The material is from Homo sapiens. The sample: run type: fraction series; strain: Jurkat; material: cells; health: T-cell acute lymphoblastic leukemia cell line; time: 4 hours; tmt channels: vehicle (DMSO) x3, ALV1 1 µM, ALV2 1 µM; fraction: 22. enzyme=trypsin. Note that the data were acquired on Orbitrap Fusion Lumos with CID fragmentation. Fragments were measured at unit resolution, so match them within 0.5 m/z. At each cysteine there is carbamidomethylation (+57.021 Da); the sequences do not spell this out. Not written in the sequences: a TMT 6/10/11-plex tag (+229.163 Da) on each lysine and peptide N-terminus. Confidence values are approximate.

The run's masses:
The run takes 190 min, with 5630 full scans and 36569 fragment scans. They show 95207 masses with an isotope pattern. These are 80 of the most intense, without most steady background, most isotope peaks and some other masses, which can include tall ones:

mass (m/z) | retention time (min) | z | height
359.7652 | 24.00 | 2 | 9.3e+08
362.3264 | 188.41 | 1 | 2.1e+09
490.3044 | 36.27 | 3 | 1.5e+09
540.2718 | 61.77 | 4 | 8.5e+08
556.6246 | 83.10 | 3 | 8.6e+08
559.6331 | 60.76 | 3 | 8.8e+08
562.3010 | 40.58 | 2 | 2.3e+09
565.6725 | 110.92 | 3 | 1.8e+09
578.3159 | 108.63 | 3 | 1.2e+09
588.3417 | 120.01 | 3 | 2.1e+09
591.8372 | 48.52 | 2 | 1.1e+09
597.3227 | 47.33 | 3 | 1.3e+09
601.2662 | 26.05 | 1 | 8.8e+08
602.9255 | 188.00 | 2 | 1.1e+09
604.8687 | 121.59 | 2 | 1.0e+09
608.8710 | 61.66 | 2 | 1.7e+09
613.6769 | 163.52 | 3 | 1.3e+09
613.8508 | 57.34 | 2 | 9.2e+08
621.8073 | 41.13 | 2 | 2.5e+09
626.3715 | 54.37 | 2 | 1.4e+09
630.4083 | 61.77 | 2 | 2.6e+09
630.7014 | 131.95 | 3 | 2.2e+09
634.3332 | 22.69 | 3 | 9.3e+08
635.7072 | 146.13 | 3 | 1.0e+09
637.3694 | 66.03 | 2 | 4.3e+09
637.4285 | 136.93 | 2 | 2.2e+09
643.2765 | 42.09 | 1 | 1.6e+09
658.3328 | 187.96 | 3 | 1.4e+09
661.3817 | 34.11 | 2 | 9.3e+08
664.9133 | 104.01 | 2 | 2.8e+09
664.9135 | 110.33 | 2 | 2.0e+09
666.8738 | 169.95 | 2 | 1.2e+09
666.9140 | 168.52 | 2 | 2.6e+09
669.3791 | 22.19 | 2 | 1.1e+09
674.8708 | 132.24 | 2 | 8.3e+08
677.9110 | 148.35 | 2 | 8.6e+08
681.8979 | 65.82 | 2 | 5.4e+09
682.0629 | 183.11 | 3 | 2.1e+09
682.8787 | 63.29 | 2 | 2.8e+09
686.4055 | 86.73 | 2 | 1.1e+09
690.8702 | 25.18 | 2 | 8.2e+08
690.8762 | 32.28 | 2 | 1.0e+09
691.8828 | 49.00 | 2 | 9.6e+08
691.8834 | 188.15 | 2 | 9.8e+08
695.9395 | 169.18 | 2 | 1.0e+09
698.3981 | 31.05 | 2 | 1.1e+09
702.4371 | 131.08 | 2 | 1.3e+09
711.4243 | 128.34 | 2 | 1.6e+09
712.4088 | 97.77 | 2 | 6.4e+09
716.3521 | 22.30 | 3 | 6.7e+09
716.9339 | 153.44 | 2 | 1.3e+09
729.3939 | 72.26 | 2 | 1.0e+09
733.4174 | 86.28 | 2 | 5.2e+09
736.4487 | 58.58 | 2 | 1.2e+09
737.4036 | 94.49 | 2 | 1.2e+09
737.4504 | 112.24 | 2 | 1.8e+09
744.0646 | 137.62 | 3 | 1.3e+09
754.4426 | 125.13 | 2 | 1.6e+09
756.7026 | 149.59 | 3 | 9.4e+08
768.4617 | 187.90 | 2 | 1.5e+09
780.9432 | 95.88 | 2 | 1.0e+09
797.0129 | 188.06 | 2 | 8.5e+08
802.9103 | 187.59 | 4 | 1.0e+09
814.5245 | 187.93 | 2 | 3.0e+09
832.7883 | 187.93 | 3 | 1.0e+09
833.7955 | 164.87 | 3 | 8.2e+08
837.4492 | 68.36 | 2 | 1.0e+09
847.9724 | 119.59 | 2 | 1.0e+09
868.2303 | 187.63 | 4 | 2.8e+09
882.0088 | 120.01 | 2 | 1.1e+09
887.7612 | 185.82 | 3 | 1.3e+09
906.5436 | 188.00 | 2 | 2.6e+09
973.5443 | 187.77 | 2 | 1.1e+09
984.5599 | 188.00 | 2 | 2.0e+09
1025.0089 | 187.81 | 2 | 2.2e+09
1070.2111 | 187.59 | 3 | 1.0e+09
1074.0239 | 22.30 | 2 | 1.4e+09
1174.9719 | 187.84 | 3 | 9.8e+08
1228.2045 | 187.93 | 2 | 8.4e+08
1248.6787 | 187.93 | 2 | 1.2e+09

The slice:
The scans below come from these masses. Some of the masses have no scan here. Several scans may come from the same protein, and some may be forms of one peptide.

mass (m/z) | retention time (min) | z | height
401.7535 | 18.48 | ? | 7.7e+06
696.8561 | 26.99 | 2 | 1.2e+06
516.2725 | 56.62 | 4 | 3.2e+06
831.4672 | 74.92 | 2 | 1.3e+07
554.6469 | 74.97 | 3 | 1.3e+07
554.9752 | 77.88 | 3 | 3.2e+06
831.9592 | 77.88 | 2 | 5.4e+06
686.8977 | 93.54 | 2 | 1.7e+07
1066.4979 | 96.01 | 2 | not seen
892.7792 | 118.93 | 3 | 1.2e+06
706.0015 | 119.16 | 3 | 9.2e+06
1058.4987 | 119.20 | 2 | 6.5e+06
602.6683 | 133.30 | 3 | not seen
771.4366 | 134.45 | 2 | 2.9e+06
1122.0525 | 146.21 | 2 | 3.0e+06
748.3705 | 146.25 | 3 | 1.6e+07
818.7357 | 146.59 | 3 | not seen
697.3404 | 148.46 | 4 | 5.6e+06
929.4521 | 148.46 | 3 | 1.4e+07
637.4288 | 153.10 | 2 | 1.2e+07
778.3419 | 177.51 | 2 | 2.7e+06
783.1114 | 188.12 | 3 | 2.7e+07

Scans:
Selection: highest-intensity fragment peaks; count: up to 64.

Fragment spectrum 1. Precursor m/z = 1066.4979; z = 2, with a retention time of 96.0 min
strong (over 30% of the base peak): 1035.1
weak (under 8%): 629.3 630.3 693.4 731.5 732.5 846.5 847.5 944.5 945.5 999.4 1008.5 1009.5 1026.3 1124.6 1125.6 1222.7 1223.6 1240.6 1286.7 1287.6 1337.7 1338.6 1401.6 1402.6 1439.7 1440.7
Peak identities: 731.5 y6 | 846.5 y7 +D | 1124.6 y9 +YD | 1338.6 y11 +VD | 1439.7 y12 +T | 693.4 b4 | 1008.5 b7 +TVD | 1286.7 b9 +YD | 1401.6 b10 +D | 944.5 y8-NH3 | 732.5 y6 isotope | 847.5 y7 isotope | 945.5 y8-NH3 isotope
Peptide call: M(+15.99)NSDTVDYDDACLIVR [high, 90%]
Source protein: Nipped-B-like protein (NIPBL, Q6KC79)

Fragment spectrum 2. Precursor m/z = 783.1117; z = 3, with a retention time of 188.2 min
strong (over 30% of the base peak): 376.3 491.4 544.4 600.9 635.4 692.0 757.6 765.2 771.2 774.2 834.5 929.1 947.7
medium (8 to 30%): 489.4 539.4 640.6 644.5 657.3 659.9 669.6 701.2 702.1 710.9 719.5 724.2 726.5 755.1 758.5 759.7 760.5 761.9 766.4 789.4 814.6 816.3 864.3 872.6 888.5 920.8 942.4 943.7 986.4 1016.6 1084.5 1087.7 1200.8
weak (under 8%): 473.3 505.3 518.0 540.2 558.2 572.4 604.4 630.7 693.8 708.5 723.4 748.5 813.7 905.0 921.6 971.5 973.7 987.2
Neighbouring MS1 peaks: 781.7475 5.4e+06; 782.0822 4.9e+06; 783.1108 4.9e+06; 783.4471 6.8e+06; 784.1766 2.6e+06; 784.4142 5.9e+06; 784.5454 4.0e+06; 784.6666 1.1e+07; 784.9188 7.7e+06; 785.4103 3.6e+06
Peak identities: 376.3 y1 +K | 491.4 y2 +D | 604.4 y3 +L | 719.5 y4 +D | 834.5 y5 +D | 947.7 y6 +L | 789.4 b5 | 888.5 b6 +V | 1016.6 b7 +Q | 1087.7 b8 +A | 544.4 b8 2+ | 1200.8 b9 +I | 600.9 b9 2+ | 644.5 b10 2+ +S | 701.2 b11 2+ +L | 757.6 b12 2+ +L | 872.6 b14 2+ +DD | 929.1 b15 2+ +L | 473.3 y2-H2O | 943.7 y15-H2O 2+ | 635.4 b10-H2O 2+ | 692.0 b11-H2O 2+ | 748.5 b12-H2O 2+
Peptide call: VDTMIVQAISLLDDLDK [very high, 99%]
Source protein: Nucleolar protein 58 (NOP58, Q9Y2X3)

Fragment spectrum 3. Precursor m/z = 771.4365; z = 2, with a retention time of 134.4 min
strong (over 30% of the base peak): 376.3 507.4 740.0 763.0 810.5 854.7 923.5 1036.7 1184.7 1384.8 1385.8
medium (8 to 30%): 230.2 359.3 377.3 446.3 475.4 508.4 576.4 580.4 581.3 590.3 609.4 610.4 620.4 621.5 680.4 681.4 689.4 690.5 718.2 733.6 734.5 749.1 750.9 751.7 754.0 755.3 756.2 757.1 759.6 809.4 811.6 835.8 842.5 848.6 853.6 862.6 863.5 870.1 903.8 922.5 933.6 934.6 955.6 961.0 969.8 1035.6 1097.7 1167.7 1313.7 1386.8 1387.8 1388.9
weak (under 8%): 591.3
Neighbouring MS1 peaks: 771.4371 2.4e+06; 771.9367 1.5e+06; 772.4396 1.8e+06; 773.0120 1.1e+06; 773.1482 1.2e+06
Peak identities: 376.3 y1 +K | 507.4 y2 +M | 620.4 y3 +I | 733.6 y4 +L | 862.6 y5 +E | 933.6 y6 +A | 359.3 b1 +E | 446.3 b2 +S | 609.4 b3 +Y | 680.4 b4 +A | 809.4 b5 +E | 922.5 b6 +L | 1035.6 b7 +I | 377.3 y1 isotope | 508.4 y2 isotope
Peptide call: ESYAELIMK [very high, 99%]
Source protein: Ectopic P granules protein 5 homolog (EPG5, Q9HCE0)

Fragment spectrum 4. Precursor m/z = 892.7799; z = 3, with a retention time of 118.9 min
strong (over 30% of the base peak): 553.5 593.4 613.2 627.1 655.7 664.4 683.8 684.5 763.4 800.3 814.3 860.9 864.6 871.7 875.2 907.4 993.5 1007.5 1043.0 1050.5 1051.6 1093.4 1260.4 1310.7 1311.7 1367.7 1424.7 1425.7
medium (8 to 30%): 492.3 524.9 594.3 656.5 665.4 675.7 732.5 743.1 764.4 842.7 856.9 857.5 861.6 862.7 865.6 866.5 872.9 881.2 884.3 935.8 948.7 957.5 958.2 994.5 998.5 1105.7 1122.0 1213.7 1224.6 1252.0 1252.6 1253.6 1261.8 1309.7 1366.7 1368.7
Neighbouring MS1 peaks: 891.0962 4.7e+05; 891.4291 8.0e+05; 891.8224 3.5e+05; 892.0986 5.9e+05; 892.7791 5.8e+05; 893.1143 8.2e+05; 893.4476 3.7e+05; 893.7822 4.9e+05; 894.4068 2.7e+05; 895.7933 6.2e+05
Peak identities: 492.3 y4 | 593.4 y5 +T | 664.4 y6 +A | 763.4 y7 +V | 864.6 y8 +T | 993.5 y9 +E | 1050.5 y10 +G | 1213.7 y11 +Y | 1310.7 y12 +P | 1367.7 y13 +G | 684.5 y13 2+ | 1424.7 y14 +G | 524.9 b8 2+ | 1105.7 b9 +G | 553.5 b9 2+ | 1252.6 b10 +F | 627.1 b10 2+ | 1309.7 b11 +G | 1366.7 b12 +G | 683.8 b12 2+ | 814.3 b14 2+ +PY | 842.7 b15 2+ +G | 907.4 b16 2+ +E | 957.5 b17 2+ +T | 1007.5 b18 2+ +V | 1093.4 b20 2+ +AT | 1122.0 b21 2+ +G | 1252.0 b23 2+ +PY | 948.7 b17-H2O 2+ | 655.7 b11 2+ or y12 2+ | 732.5 b5 or b13 2+ | 594.3 y5 isotope | 764.4 y7 isotope | 865.6 y8 isotope | 994.5 y9 isotope | 1051.6 y10 isotope | 1253.6 b10 isotope | 1311.7 y12 isotope | 1368.7 y13 isotope
Peptide call: GR(+14.02)GFAGVCGFGGPYGETVATGPYR [moderate, 75%]
Source protein: Constitutive coactivator of PPAR-gamma-like protein 1 (FAM120A, Q9NZB2), if the peptide is right

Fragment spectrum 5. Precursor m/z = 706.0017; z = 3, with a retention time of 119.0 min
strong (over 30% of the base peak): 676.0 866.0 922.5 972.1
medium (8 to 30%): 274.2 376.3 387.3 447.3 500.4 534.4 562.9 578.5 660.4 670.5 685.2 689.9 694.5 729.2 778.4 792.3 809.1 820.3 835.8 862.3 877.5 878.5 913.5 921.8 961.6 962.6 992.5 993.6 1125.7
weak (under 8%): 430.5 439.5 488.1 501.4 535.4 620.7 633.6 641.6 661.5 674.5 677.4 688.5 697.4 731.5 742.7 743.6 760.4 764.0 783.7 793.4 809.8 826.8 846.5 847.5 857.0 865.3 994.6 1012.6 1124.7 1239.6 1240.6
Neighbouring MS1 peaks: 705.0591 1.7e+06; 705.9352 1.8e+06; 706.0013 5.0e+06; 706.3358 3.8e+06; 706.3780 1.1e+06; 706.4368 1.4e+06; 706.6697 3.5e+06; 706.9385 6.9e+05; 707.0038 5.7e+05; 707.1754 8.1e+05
Compared with scan 1, the neutral mass is about 16.00 Da lighter. Recurring here: scan 1's y6, y7 and y9. Shifted by that mass: scan 1's b4 to 677.4, b7 to 992.5.
Peak identities: 274.2 y2 +VR | 387.3 y3 +I | 500.4 y4 +L | 660.4 y5 +C | 731.5 y6 +A | 846.5 y7 +D | 961.6 y8 +D | 1124.7 y9 +Y | 562.9 y9 2+ | 1239.6 y10 +D | 677.4 b4 | 778.4 b5 +T | 877.5 b6 +V | 992.5 b7 +D | 578.5 b8 2+ +Y | 729.2 b11 2+ +DDA | 809.1 b12 2+ +C | 865.3 b13 2+ +L | 921.8 b14 2+ +I | 760.4 b5-H2O | 962.6 b15-H2O 2+ | 447.3 a2 | 534.4 a3
Peptide call: MNSDTVDYDDACLIVR [very high, 99%]
Source protein: Nipped-B-like protein (NIPBL, Q6KC79)

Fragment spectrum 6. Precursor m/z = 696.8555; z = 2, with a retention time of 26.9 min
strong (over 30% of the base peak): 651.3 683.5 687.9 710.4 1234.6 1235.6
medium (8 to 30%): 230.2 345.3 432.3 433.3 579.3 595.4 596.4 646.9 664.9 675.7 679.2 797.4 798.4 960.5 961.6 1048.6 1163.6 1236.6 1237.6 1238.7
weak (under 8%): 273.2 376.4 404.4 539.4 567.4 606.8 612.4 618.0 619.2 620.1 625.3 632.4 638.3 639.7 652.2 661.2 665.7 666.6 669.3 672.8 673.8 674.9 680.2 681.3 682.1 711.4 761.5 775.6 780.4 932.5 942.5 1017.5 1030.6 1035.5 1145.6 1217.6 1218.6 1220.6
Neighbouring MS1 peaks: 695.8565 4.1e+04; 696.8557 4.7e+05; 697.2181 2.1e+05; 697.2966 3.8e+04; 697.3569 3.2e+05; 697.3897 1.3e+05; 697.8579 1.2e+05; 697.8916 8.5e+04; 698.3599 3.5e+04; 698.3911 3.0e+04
Peak identities: 376.4 y1 +K | 433.3 y2 +G | 596.4 y3 +Y | 683.5 y4 +S | 798.4 y5 +D | 961.6 y6 +Y | 1048.6 y7 +S | 345.3 b1 +D | 432.3 b2 +S | 595.4 b3 +Y | 710.4 b4 +D | 797.4 b5 +S | 960.5 b6 +Y | 1017.5 b7 +G | 1030.6 y7-H2O | 942.5 b6-H2O | 404.4 a2 | 567.4 a3 | 932.5 a6 | 687.9 precursor-H2O 2+ | 711.4 b4 isotope
Peptide call: DSYDSYGK [very high, 99%]
Source protein: a variant or close relative of Cold-inducible RNA-binding protein (CIRBP, Q14011)

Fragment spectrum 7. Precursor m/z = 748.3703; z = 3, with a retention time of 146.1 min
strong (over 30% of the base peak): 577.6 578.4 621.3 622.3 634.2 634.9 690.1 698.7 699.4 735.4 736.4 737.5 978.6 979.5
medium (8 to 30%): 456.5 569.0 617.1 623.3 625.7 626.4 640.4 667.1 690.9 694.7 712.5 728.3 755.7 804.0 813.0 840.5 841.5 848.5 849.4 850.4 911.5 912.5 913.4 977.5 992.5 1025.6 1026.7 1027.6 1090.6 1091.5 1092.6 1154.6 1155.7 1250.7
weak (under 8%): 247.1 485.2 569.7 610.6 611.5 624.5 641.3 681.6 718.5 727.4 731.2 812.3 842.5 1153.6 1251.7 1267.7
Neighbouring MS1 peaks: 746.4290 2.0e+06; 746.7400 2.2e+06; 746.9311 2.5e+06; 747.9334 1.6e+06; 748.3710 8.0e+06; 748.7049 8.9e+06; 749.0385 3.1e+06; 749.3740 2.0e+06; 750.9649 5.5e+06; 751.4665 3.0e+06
Peak identities: 621.3 y5 | 735.4 y6 +N | 848.5 y7 +L | 977.5 y8 +E | 1090.6 y9 +L | 667.1 y11 2+ +NQ | 640.4 b3 +SCY | 727.4 b4 +S | 840.5 b5 +L | 911.5 b6 +A | 456.5 b6 2+ | 1025.6 b7 +N | 1153.6 b8 +Q | 577.6 b8 2+ | 634.2 b9 2+ +L | 698.7 b10 2+ +E | 699.4 a4
Peptide call: SCYSLANQLELNPDFSR [very high, 99%]
Source protein: Glycogen debranching enzyme (AGL, P35573)

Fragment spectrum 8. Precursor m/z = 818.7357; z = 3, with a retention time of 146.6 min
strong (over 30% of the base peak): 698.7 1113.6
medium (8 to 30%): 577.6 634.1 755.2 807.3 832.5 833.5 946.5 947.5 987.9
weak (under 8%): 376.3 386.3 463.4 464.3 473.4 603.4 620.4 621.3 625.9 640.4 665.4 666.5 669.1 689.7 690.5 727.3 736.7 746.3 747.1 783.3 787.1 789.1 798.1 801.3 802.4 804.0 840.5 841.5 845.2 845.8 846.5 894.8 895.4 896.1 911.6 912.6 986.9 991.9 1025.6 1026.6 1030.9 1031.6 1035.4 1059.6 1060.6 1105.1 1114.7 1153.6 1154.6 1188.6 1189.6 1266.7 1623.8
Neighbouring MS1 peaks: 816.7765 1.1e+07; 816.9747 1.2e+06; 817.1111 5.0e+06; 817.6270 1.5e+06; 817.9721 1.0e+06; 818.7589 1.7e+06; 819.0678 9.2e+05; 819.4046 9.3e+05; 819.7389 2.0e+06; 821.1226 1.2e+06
Compared with scan 7, this peptide measures about 211.10 Da heavier. Shared peaks include scan 7's b3, b5, b6, b7, b8, b8 2+, b9 2+ and b10 2+. Shifted by that mass: scan 7's y5 to 832.5 (y7 here), y6 to 946.5 (y8 here), y7 to 1059.6 (y9 here), y8 to 1188.6 (y10 here).
Peak identities: 386.3 y3 +RPN | 473.4 y4 +S | 620.4 y5 +F | 832.5 y7 +PD | 946.5 y8 +N | 1059.6 y9 +L | 1188.6 y10 +E | 640.4 b3 +SCY | 840.5 b5 +SL | 911.6 b6 +A | 1025.6 b7 +N | 1153.6 b8 +Q | 577.6 b8 2+ | 1266.7 b9 +L | 634.1 b9 2+ | 698.7 b10 2+ +E | 755.2 b11 2+ +L | 603.4 y5-NH3 | 833.5 y7 isotope | 841.5 b5 isotope | 912.6 b6 isotope | 947.5 y8 isotope | 1060.6 y9 isotope | 1154.6 b8 isotope
Peptide call: SCYSLANQLELNPDFSRPN [very high, 99%]
Source protein: Glycogen debranching enzyme (AGL, P35573)

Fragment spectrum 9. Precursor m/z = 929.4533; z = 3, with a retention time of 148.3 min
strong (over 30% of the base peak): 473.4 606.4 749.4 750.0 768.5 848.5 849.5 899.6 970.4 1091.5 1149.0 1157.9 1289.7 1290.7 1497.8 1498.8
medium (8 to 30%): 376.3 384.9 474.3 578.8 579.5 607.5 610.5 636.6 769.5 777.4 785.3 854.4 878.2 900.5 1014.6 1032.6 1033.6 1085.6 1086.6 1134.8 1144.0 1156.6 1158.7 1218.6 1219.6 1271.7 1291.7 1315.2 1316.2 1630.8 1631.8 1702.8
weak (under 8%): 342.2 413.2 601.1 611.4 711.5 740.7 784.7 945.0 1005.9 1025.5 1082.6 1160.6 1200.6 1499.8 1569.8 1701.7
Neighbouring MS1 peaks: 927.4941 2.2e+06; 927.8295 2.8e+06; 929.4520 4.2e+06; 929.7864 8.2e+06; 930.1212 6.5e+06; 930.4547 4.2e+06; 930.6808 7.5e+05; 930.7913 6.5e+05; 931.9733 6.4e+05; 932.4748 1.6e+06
Peak identities: 376.3 y1 +K | 473.4 y2 +P | 610.5 y3 +H | 711.5 y4 +T | 768.5 y5 +G | 384.9 y5 2+ | 899.6 y6 +M | 1085.6 y7 +W | 1156.6 y8 +A | 578.8 y8 2+ | 1271.7 y9 +D | 1497.8 y11 +PE | 878.2 y13 2+ +WA | 970.4 y15 2+ +PS | 1005.9 y16 2+ +A | 1149.0 y20 2+ | 606.4 b4 | 777.4 b7 +GGG | 848.5 b8 +A | 1032.6 b10 +PS | 1218.6 b11 +W | 1289.7 b12 +A | 1630.8 b15 +PED | 1701.7 b16 +A | 1157.9 b21 2+ | 1014.6 b10-H2O | 1200.6 b11-H2O | 601.1 b11-H2O 2+ | 636.6 y9 2+ or b12-H2O 2+ | 785.3 y21 3+ or y12 2+ | 474.3 y2 isotope | 607.5 b4 isotope | 611.4 y3 isotope | 769.5 y5 isotope | 849.5 b8 isotope | 900.5 y6 isotope | 1033.6 b10 isotope | 1290.7 b12 isotope | 1498.8 y11 isotope | 1631.8 b15 isotope
Peptide call: GFGDGGGAPSWAPEDAWMGTHPK [very high, 99%]
Source protein: tRNA-splicing endonuclease subunit Sen15 (TSEN15, Q8WW01)

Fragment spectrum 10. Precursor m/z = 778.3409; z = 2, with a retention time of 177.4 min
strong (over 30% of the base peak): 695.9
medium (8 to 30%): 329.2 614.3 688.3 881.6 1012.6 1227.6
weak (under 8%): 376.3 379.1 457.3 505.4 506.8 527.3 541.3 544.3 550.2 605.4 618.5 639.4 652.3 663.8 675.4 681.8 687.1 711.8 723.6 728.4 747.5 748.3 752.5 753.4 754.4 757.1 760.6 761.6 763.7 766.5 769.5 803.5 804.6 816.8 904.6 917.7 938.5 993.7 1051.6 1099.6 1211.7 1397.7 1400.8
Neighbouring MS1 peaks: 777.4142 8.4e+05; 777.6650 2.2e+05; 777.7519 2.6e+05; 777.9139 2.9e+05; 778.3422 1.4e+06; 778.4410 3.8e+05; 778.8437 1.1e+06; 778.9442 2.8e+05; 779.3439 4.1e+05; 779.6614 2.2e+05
Peak identities: 329.2 y2 +YF | 457.3 y3 +Q | 544.3 y4 +S | 675.4 y5 +M | 652.3 b3 +CDF | 753.4 b4 +T | 881.6 b5 +Q | 1012.6 b6 +M | 1099.6 b7 +S | 1227.6 b8 +Q | 769.5 precursor-H2O 2+ | 754.4 b4 isotope
Peptide call: CDFTQMSQYF [very high, 99%]
Source protein: DNA topoisomerase 1 (TOP1, P11387)

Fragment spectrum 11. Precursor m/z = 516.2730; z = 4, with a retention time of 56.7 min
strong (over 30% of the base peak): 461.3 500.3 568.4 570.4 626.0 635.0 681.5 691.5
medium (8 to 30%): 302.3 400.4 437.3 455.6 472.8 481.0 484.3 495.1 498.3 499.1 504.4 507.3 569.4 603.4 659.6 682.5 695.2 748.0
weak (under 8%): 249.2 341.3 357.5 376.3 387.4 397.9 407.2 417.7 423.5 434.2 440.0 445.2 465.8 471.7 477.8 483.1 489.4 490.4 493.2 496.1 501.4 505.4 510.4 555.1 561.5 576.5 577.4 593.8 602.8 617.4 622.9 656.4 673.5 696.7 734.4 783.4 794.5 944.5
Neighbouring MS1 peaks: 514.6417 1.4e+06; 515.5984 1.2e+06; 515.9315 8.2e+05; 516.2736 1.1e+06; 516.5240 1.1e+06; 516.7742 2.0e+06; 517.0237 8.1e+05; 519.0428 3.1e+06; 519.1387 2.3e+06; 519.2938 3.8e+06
Peak identities: 489.4 y4 | 570.4 y9 2+ | 635.0 y10 2+ +E | 691.5 y11 2+ +I | 461.3 y11 3+ | 748.0 y12 2+ +L | 499.1 y12 3+ | 783.4 y13 2+ +A | 400.4 b2 +GI | 568.4 b4 +PA | 681.5 b5 +L | 794.5 b6 +I | 944.5 b15 2+ | 504.4 y8-H2O 2+ | 626.0 y10-H2O 2+ | 569.4 b4 isotope | 682.5 b5 isotope
Peptide call: GIPALIENDHHM(+15.99)NSIR [very high, 99%]
Source protein: Glycogen debranching enzyme (AGL, P35573)

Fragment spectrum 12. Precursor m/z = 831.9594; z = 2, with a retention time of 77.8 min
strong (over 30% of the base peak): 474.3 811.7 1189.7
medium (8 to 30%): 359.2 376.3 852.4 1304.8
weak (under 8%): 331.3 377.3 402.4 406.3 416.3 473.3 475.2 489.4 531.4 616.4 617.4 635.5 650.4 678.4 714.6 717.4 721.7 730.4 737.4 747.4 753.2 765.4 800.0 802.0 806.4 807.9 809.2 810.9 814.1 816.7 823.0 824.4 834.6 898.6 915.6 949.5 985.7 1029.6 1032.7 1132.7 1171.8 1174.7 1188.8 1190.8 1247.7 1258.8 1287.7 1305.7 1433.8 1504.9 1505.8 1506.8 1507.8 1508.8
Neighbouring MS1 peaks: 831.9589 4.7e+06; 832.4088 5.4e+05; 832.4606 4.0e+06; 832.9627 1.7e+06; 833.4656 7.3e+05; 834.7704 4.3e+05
Peak identities: 376.3 y1 +K | 489.4 y2 +I | 617.4 y3 +Q | 714.6 y4 +P | 811.7 y5 +P | 898.6 y6 +S | 985.7 y7 +S | 1189.7 y9 +GF | 1304.8 y10 +N(+0.98) | 359.2 b1 +E | 474.3 b2 +N(+0.98) | 678.4 b4 +GF | 765.4 b5 +S | 852.4 b6 +S | 949.5 b7 +P | 1174.7 b9 +PQ | 1171.8 y9-H2O | 331.3 a1 | 823.0 precursor-H2O 2+ | 377.3 y1 isotope | 475.2 b2 isotope | 1190.8 y9 isotope | 1305.7 y10 isotope
Peptide call: EN(+0.98)GFSSPPQIK [high, 95%]
Source protein: DNA topoisomerase 1 (TOP1, P11387)

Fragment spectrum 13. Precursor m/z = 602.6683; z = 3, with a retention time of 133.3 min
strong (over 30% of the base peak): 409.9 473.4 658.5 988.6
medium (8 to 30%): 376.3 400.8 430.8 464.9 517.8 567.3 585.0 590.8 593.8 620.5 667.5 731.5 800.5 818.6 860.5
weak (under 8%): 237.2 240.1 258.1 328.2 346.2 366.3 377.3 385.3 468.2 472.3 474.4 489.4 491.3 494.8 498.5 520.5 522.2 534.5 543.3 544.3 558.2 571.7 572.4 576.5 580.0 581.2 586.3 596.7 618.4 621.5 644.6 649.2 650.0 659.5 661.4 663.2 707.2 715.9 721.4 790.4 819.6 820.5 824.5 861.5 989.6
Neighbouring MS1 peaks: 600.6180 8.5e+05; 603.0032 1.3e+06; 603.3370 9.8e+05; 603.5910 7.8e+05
Peak identities: 376.3 y1 +K | 473.4 y2 +P | 237.2 y2 2+ | 620.5 y3 +F | 721.4 y4 +T | 818.6 y5 +P | 409.9 y5 2+ | 618.4 b3 +DIC | 860.5 b5 +IE | 430.8 b5 2+ | 988.6 b6 +Q | 494.8 b6 2+ | 593.8 b8 2+ +PT | 667.5 b9 2+ +F | 800.5 y5-H2O | 400.8 y5-H2O 2+ | 464.9 y6-H2O 2+ | 585.0 b8-H2O 2+ | 658.5 b9-H2O 2+ | 731.5 b4 or y10 2+ | 377.3 y1 isotope | 474.4 y2 isotope | 621.5 y3 isotope | 819.6 y5 isotope | 861.5 b5 isotope | 989.6 b6 isotope
Peptide call: DICIEQPTFPK [very high, 99%]
Source protein: Nipped-B-like protein (NIPBL, Q6KC79)

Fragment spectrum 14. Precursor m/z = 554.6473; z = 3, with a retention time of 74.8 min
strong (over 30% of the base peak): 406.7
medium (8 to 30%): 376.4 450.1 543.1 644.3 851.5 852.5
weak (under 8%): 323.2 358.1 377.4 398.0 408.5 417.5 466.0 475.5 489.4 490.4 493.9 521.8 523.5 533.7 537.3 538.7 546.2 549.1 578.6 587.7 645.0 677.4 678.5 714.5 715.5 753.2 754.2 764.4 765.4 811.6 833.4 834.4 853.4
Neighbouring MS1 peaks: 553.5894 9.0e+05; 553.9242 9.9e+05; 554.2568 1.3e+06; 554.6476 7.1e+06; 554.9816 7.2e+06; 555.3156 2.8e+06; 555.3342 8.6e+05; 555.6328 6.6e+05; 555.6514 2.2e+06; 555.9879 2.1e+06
Relative to scan 12, the neutral mass is about 0.98 Da lighter. Recurring here: scan 12's y1, y2, y4 and y5.
Peak identities: 376.4 y1 +K | 489.4 y2 +I | 714.5 y4 +PQ | 811.6 y5 +P | 406.7 y5 2+ | 450.1 y6 2+ +S | 764.4 b5 | 851.5 b6 +S | 644.3 b10 2+ | 833.4 b6-H2O | 377.4 y1 isotope
Peptide call: ENGFSSPPQIK [very high, 99%]
Source protein: DNA topoisomerase 1 (TOP1, P11387)

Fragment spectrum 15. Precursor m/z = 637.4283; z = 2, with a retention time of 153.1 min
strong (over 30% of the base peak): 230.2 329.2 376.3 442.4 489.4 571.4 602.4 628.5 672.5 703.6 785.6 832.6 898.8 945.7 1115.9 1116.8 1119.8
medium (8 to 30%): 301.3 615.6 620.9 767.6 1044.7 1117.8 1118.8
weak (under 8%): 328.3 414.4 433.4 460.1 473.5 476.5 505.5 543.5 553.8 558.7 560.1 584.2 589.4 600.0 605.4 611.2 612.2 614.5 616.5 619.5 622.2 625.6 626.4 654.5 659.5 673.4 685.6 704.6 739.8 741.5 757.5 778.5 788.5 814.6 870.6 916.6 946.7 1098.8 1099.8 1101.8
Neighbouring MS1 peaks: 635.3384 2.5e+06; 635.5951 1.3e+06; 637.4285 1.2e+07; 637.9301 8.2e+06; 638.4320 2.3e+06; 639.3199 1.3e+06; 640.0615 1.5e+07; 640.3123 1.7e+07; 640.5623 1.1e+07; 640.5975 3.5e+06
Peak identities: 376.3 y1 +K | 489.4 y2 +L | 602.4 y3 +I | 703.6 y4 +T | 832.6 y5 +E | 945.7 y6 +L | 473.5 y6 2+ | 329.2 b1 +V | 442.4 b2 +L | 571.4 b3 +E | 672.5 b4 +T | 785.6 b5 +I | 898.8 b6 +L | 685.6 y4-H2O | 814.6 y5-H2O | 654.5 b4-H2O | 767.6 b5-H2O | 301.3 a1 | 414.4 a2 | 543.5 a3 | 757.5 a5 | 870.6 a6 | 628.5 precursor-H2O 2+ | 673.4 b4 isotope | 704.6 y4 isotope | 946.7 y6 isotope
Peptide call: VLETILK [very high, 99%]
Source protein: Ectopic P granules protein 5 homolog (EPG5, Q9HCE0)

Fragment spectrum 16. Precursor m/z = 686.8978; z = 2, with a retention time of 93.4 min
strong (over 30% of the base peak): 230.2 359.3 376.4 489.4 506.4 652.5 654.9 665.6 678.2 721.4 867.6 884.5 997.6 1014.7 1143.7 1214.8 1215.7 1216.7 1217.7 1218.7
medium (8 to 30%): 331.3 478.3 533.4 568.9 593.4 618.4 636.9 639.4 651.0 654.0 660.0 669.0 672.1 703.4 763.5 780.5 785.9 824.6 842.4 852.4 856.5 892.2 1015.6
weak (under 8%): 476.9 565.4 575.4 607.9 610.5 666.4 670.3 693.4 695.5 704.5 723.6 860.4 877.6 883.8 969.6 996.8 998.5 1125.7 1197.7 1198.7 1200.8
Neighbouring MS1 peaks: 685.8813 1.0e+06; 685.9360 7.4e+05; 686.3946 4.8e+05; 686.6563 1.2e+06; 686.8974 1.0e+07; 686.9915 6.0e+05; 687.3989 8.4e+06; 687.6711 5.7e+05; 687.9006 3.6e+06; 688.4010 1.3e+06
Peak identities: 376.4 y1 +K | 489.4 y2 +I | 652.5 y3 +Y | 780.5 y4 +Q | 867.6 y5 +S | 1014.7 y6 +F | 359.3 b1 +Q(+0.98) | 506.4 b2 +F | 593.4 b3 +S | 721.4 b4 +Q | 884.5 b5 +Y | 997.6 b6 +I | 763.5 y4-NH3 | 575.4 b3-H2O | 703.4 b4-H2O | 331.3 a1 | 478.3 a2 | 565.4 a3 | 693.4 a4 | 856.5 a5 | 969.6 a6 | 678.2 precursor-H2O 2+ | 998.5 b6 isotope | 1015.6 y6 isotope
Peptide call: Q(+0.98)FSQYIK [very high, 99%]
Source protein: Large ribosomal subunit protein uL18 (RPL5, P46777)

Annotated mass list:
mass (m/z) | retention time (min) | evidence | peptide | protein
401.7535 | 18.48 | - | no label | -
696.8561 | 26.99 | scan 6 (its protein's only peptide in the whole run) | DSYDSYGK | a variant or close relative of CIRBP (rests on one peptide)
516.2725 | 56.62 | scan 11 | GIPALIENDHHM(+15.99)NSIR | AGL
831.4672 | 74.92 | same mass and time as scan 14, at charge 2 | ENGFSSPPQIK | TOP1
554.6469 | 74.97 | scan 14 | ENGFSSPPQIK | TOP1
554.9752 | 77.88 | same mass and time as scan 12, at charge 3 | EN(+0.98)GFSSPPQIK | TOP1
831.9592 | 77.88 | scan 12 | EN(+0.98)GFSSPPQIK | TOP1
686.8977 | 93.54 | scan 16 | Q(+0.98)FSQYIK | RPL5
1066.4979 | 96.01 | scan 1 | M(+15.99)NSDTVDYDDACLIVR | NIPBL
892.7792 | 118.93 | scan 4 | GR(+14.02)GFAGVCGFGGPYGETVATGPYR (uncertain) | FAM120A, if the peptide is right
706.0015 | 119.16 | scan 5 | MNSDTVDYDDACLIVR | NIPBL
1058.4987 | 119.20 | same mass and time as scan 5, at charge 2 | MNSDTVDYDDACLIVR | NIPBL
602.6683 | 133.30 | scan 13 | DICIEQPTFPK | NIPBL
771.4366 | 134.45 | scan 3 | ESYAELIMK | EPG5
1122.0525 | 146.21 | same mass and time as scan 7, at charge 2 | SCYSLANQLELNPDFSR | AGL
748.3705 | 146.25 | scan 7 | SCYSLANQLELNPDFSR | AGL
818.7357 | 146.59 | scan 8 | SCYSLANQLELNPDFSRPN | AGL
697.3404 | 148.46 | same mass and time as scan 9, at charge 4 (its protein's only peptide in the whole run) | GFGDGGGAPSWAPEDAWMGTHPK | TSEN15 (rests on one peptide)
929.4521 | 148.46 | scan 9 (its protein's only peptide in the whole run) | GFGDGGGAPSWAPEDAWMGTHPK | TSEN15 (rests on one peptide)
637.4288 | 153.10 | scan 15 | VLETILK | EPG5
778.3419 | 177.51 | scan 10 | CDFTQMSQYF | TOP1
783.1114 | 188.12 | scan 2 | VDTMIVQAISLLDDLDK | NOP58

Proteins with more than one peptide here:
- Scans 1, 5 and 13: 2 peptides of Nipped-B-like protein (NIPBL, Q6KC79). These scans cover residues 1743-1758 and 1874-1884 of its 2804 residues.
- Scans 3 and 15: 2 peptides of Ectopic P granules protein 5 homolog (EPG5, Q9HCE0). These scans cover residues 1716-1722 and 2181-2189 of its 2579 residues.
- Scans 7, 8 and 11: 3 peptides of Glycogen debranching enzyme (AGL, P35573). These scans cover residues 171-189 and 270-285 of its 1532 residues.
- Scans 10, 12 and 14: 2 peptides of DNA topoisomerase 1 (TOP1, P11387). These scans cover residues 107-117 and 300-309 of its 765 residues.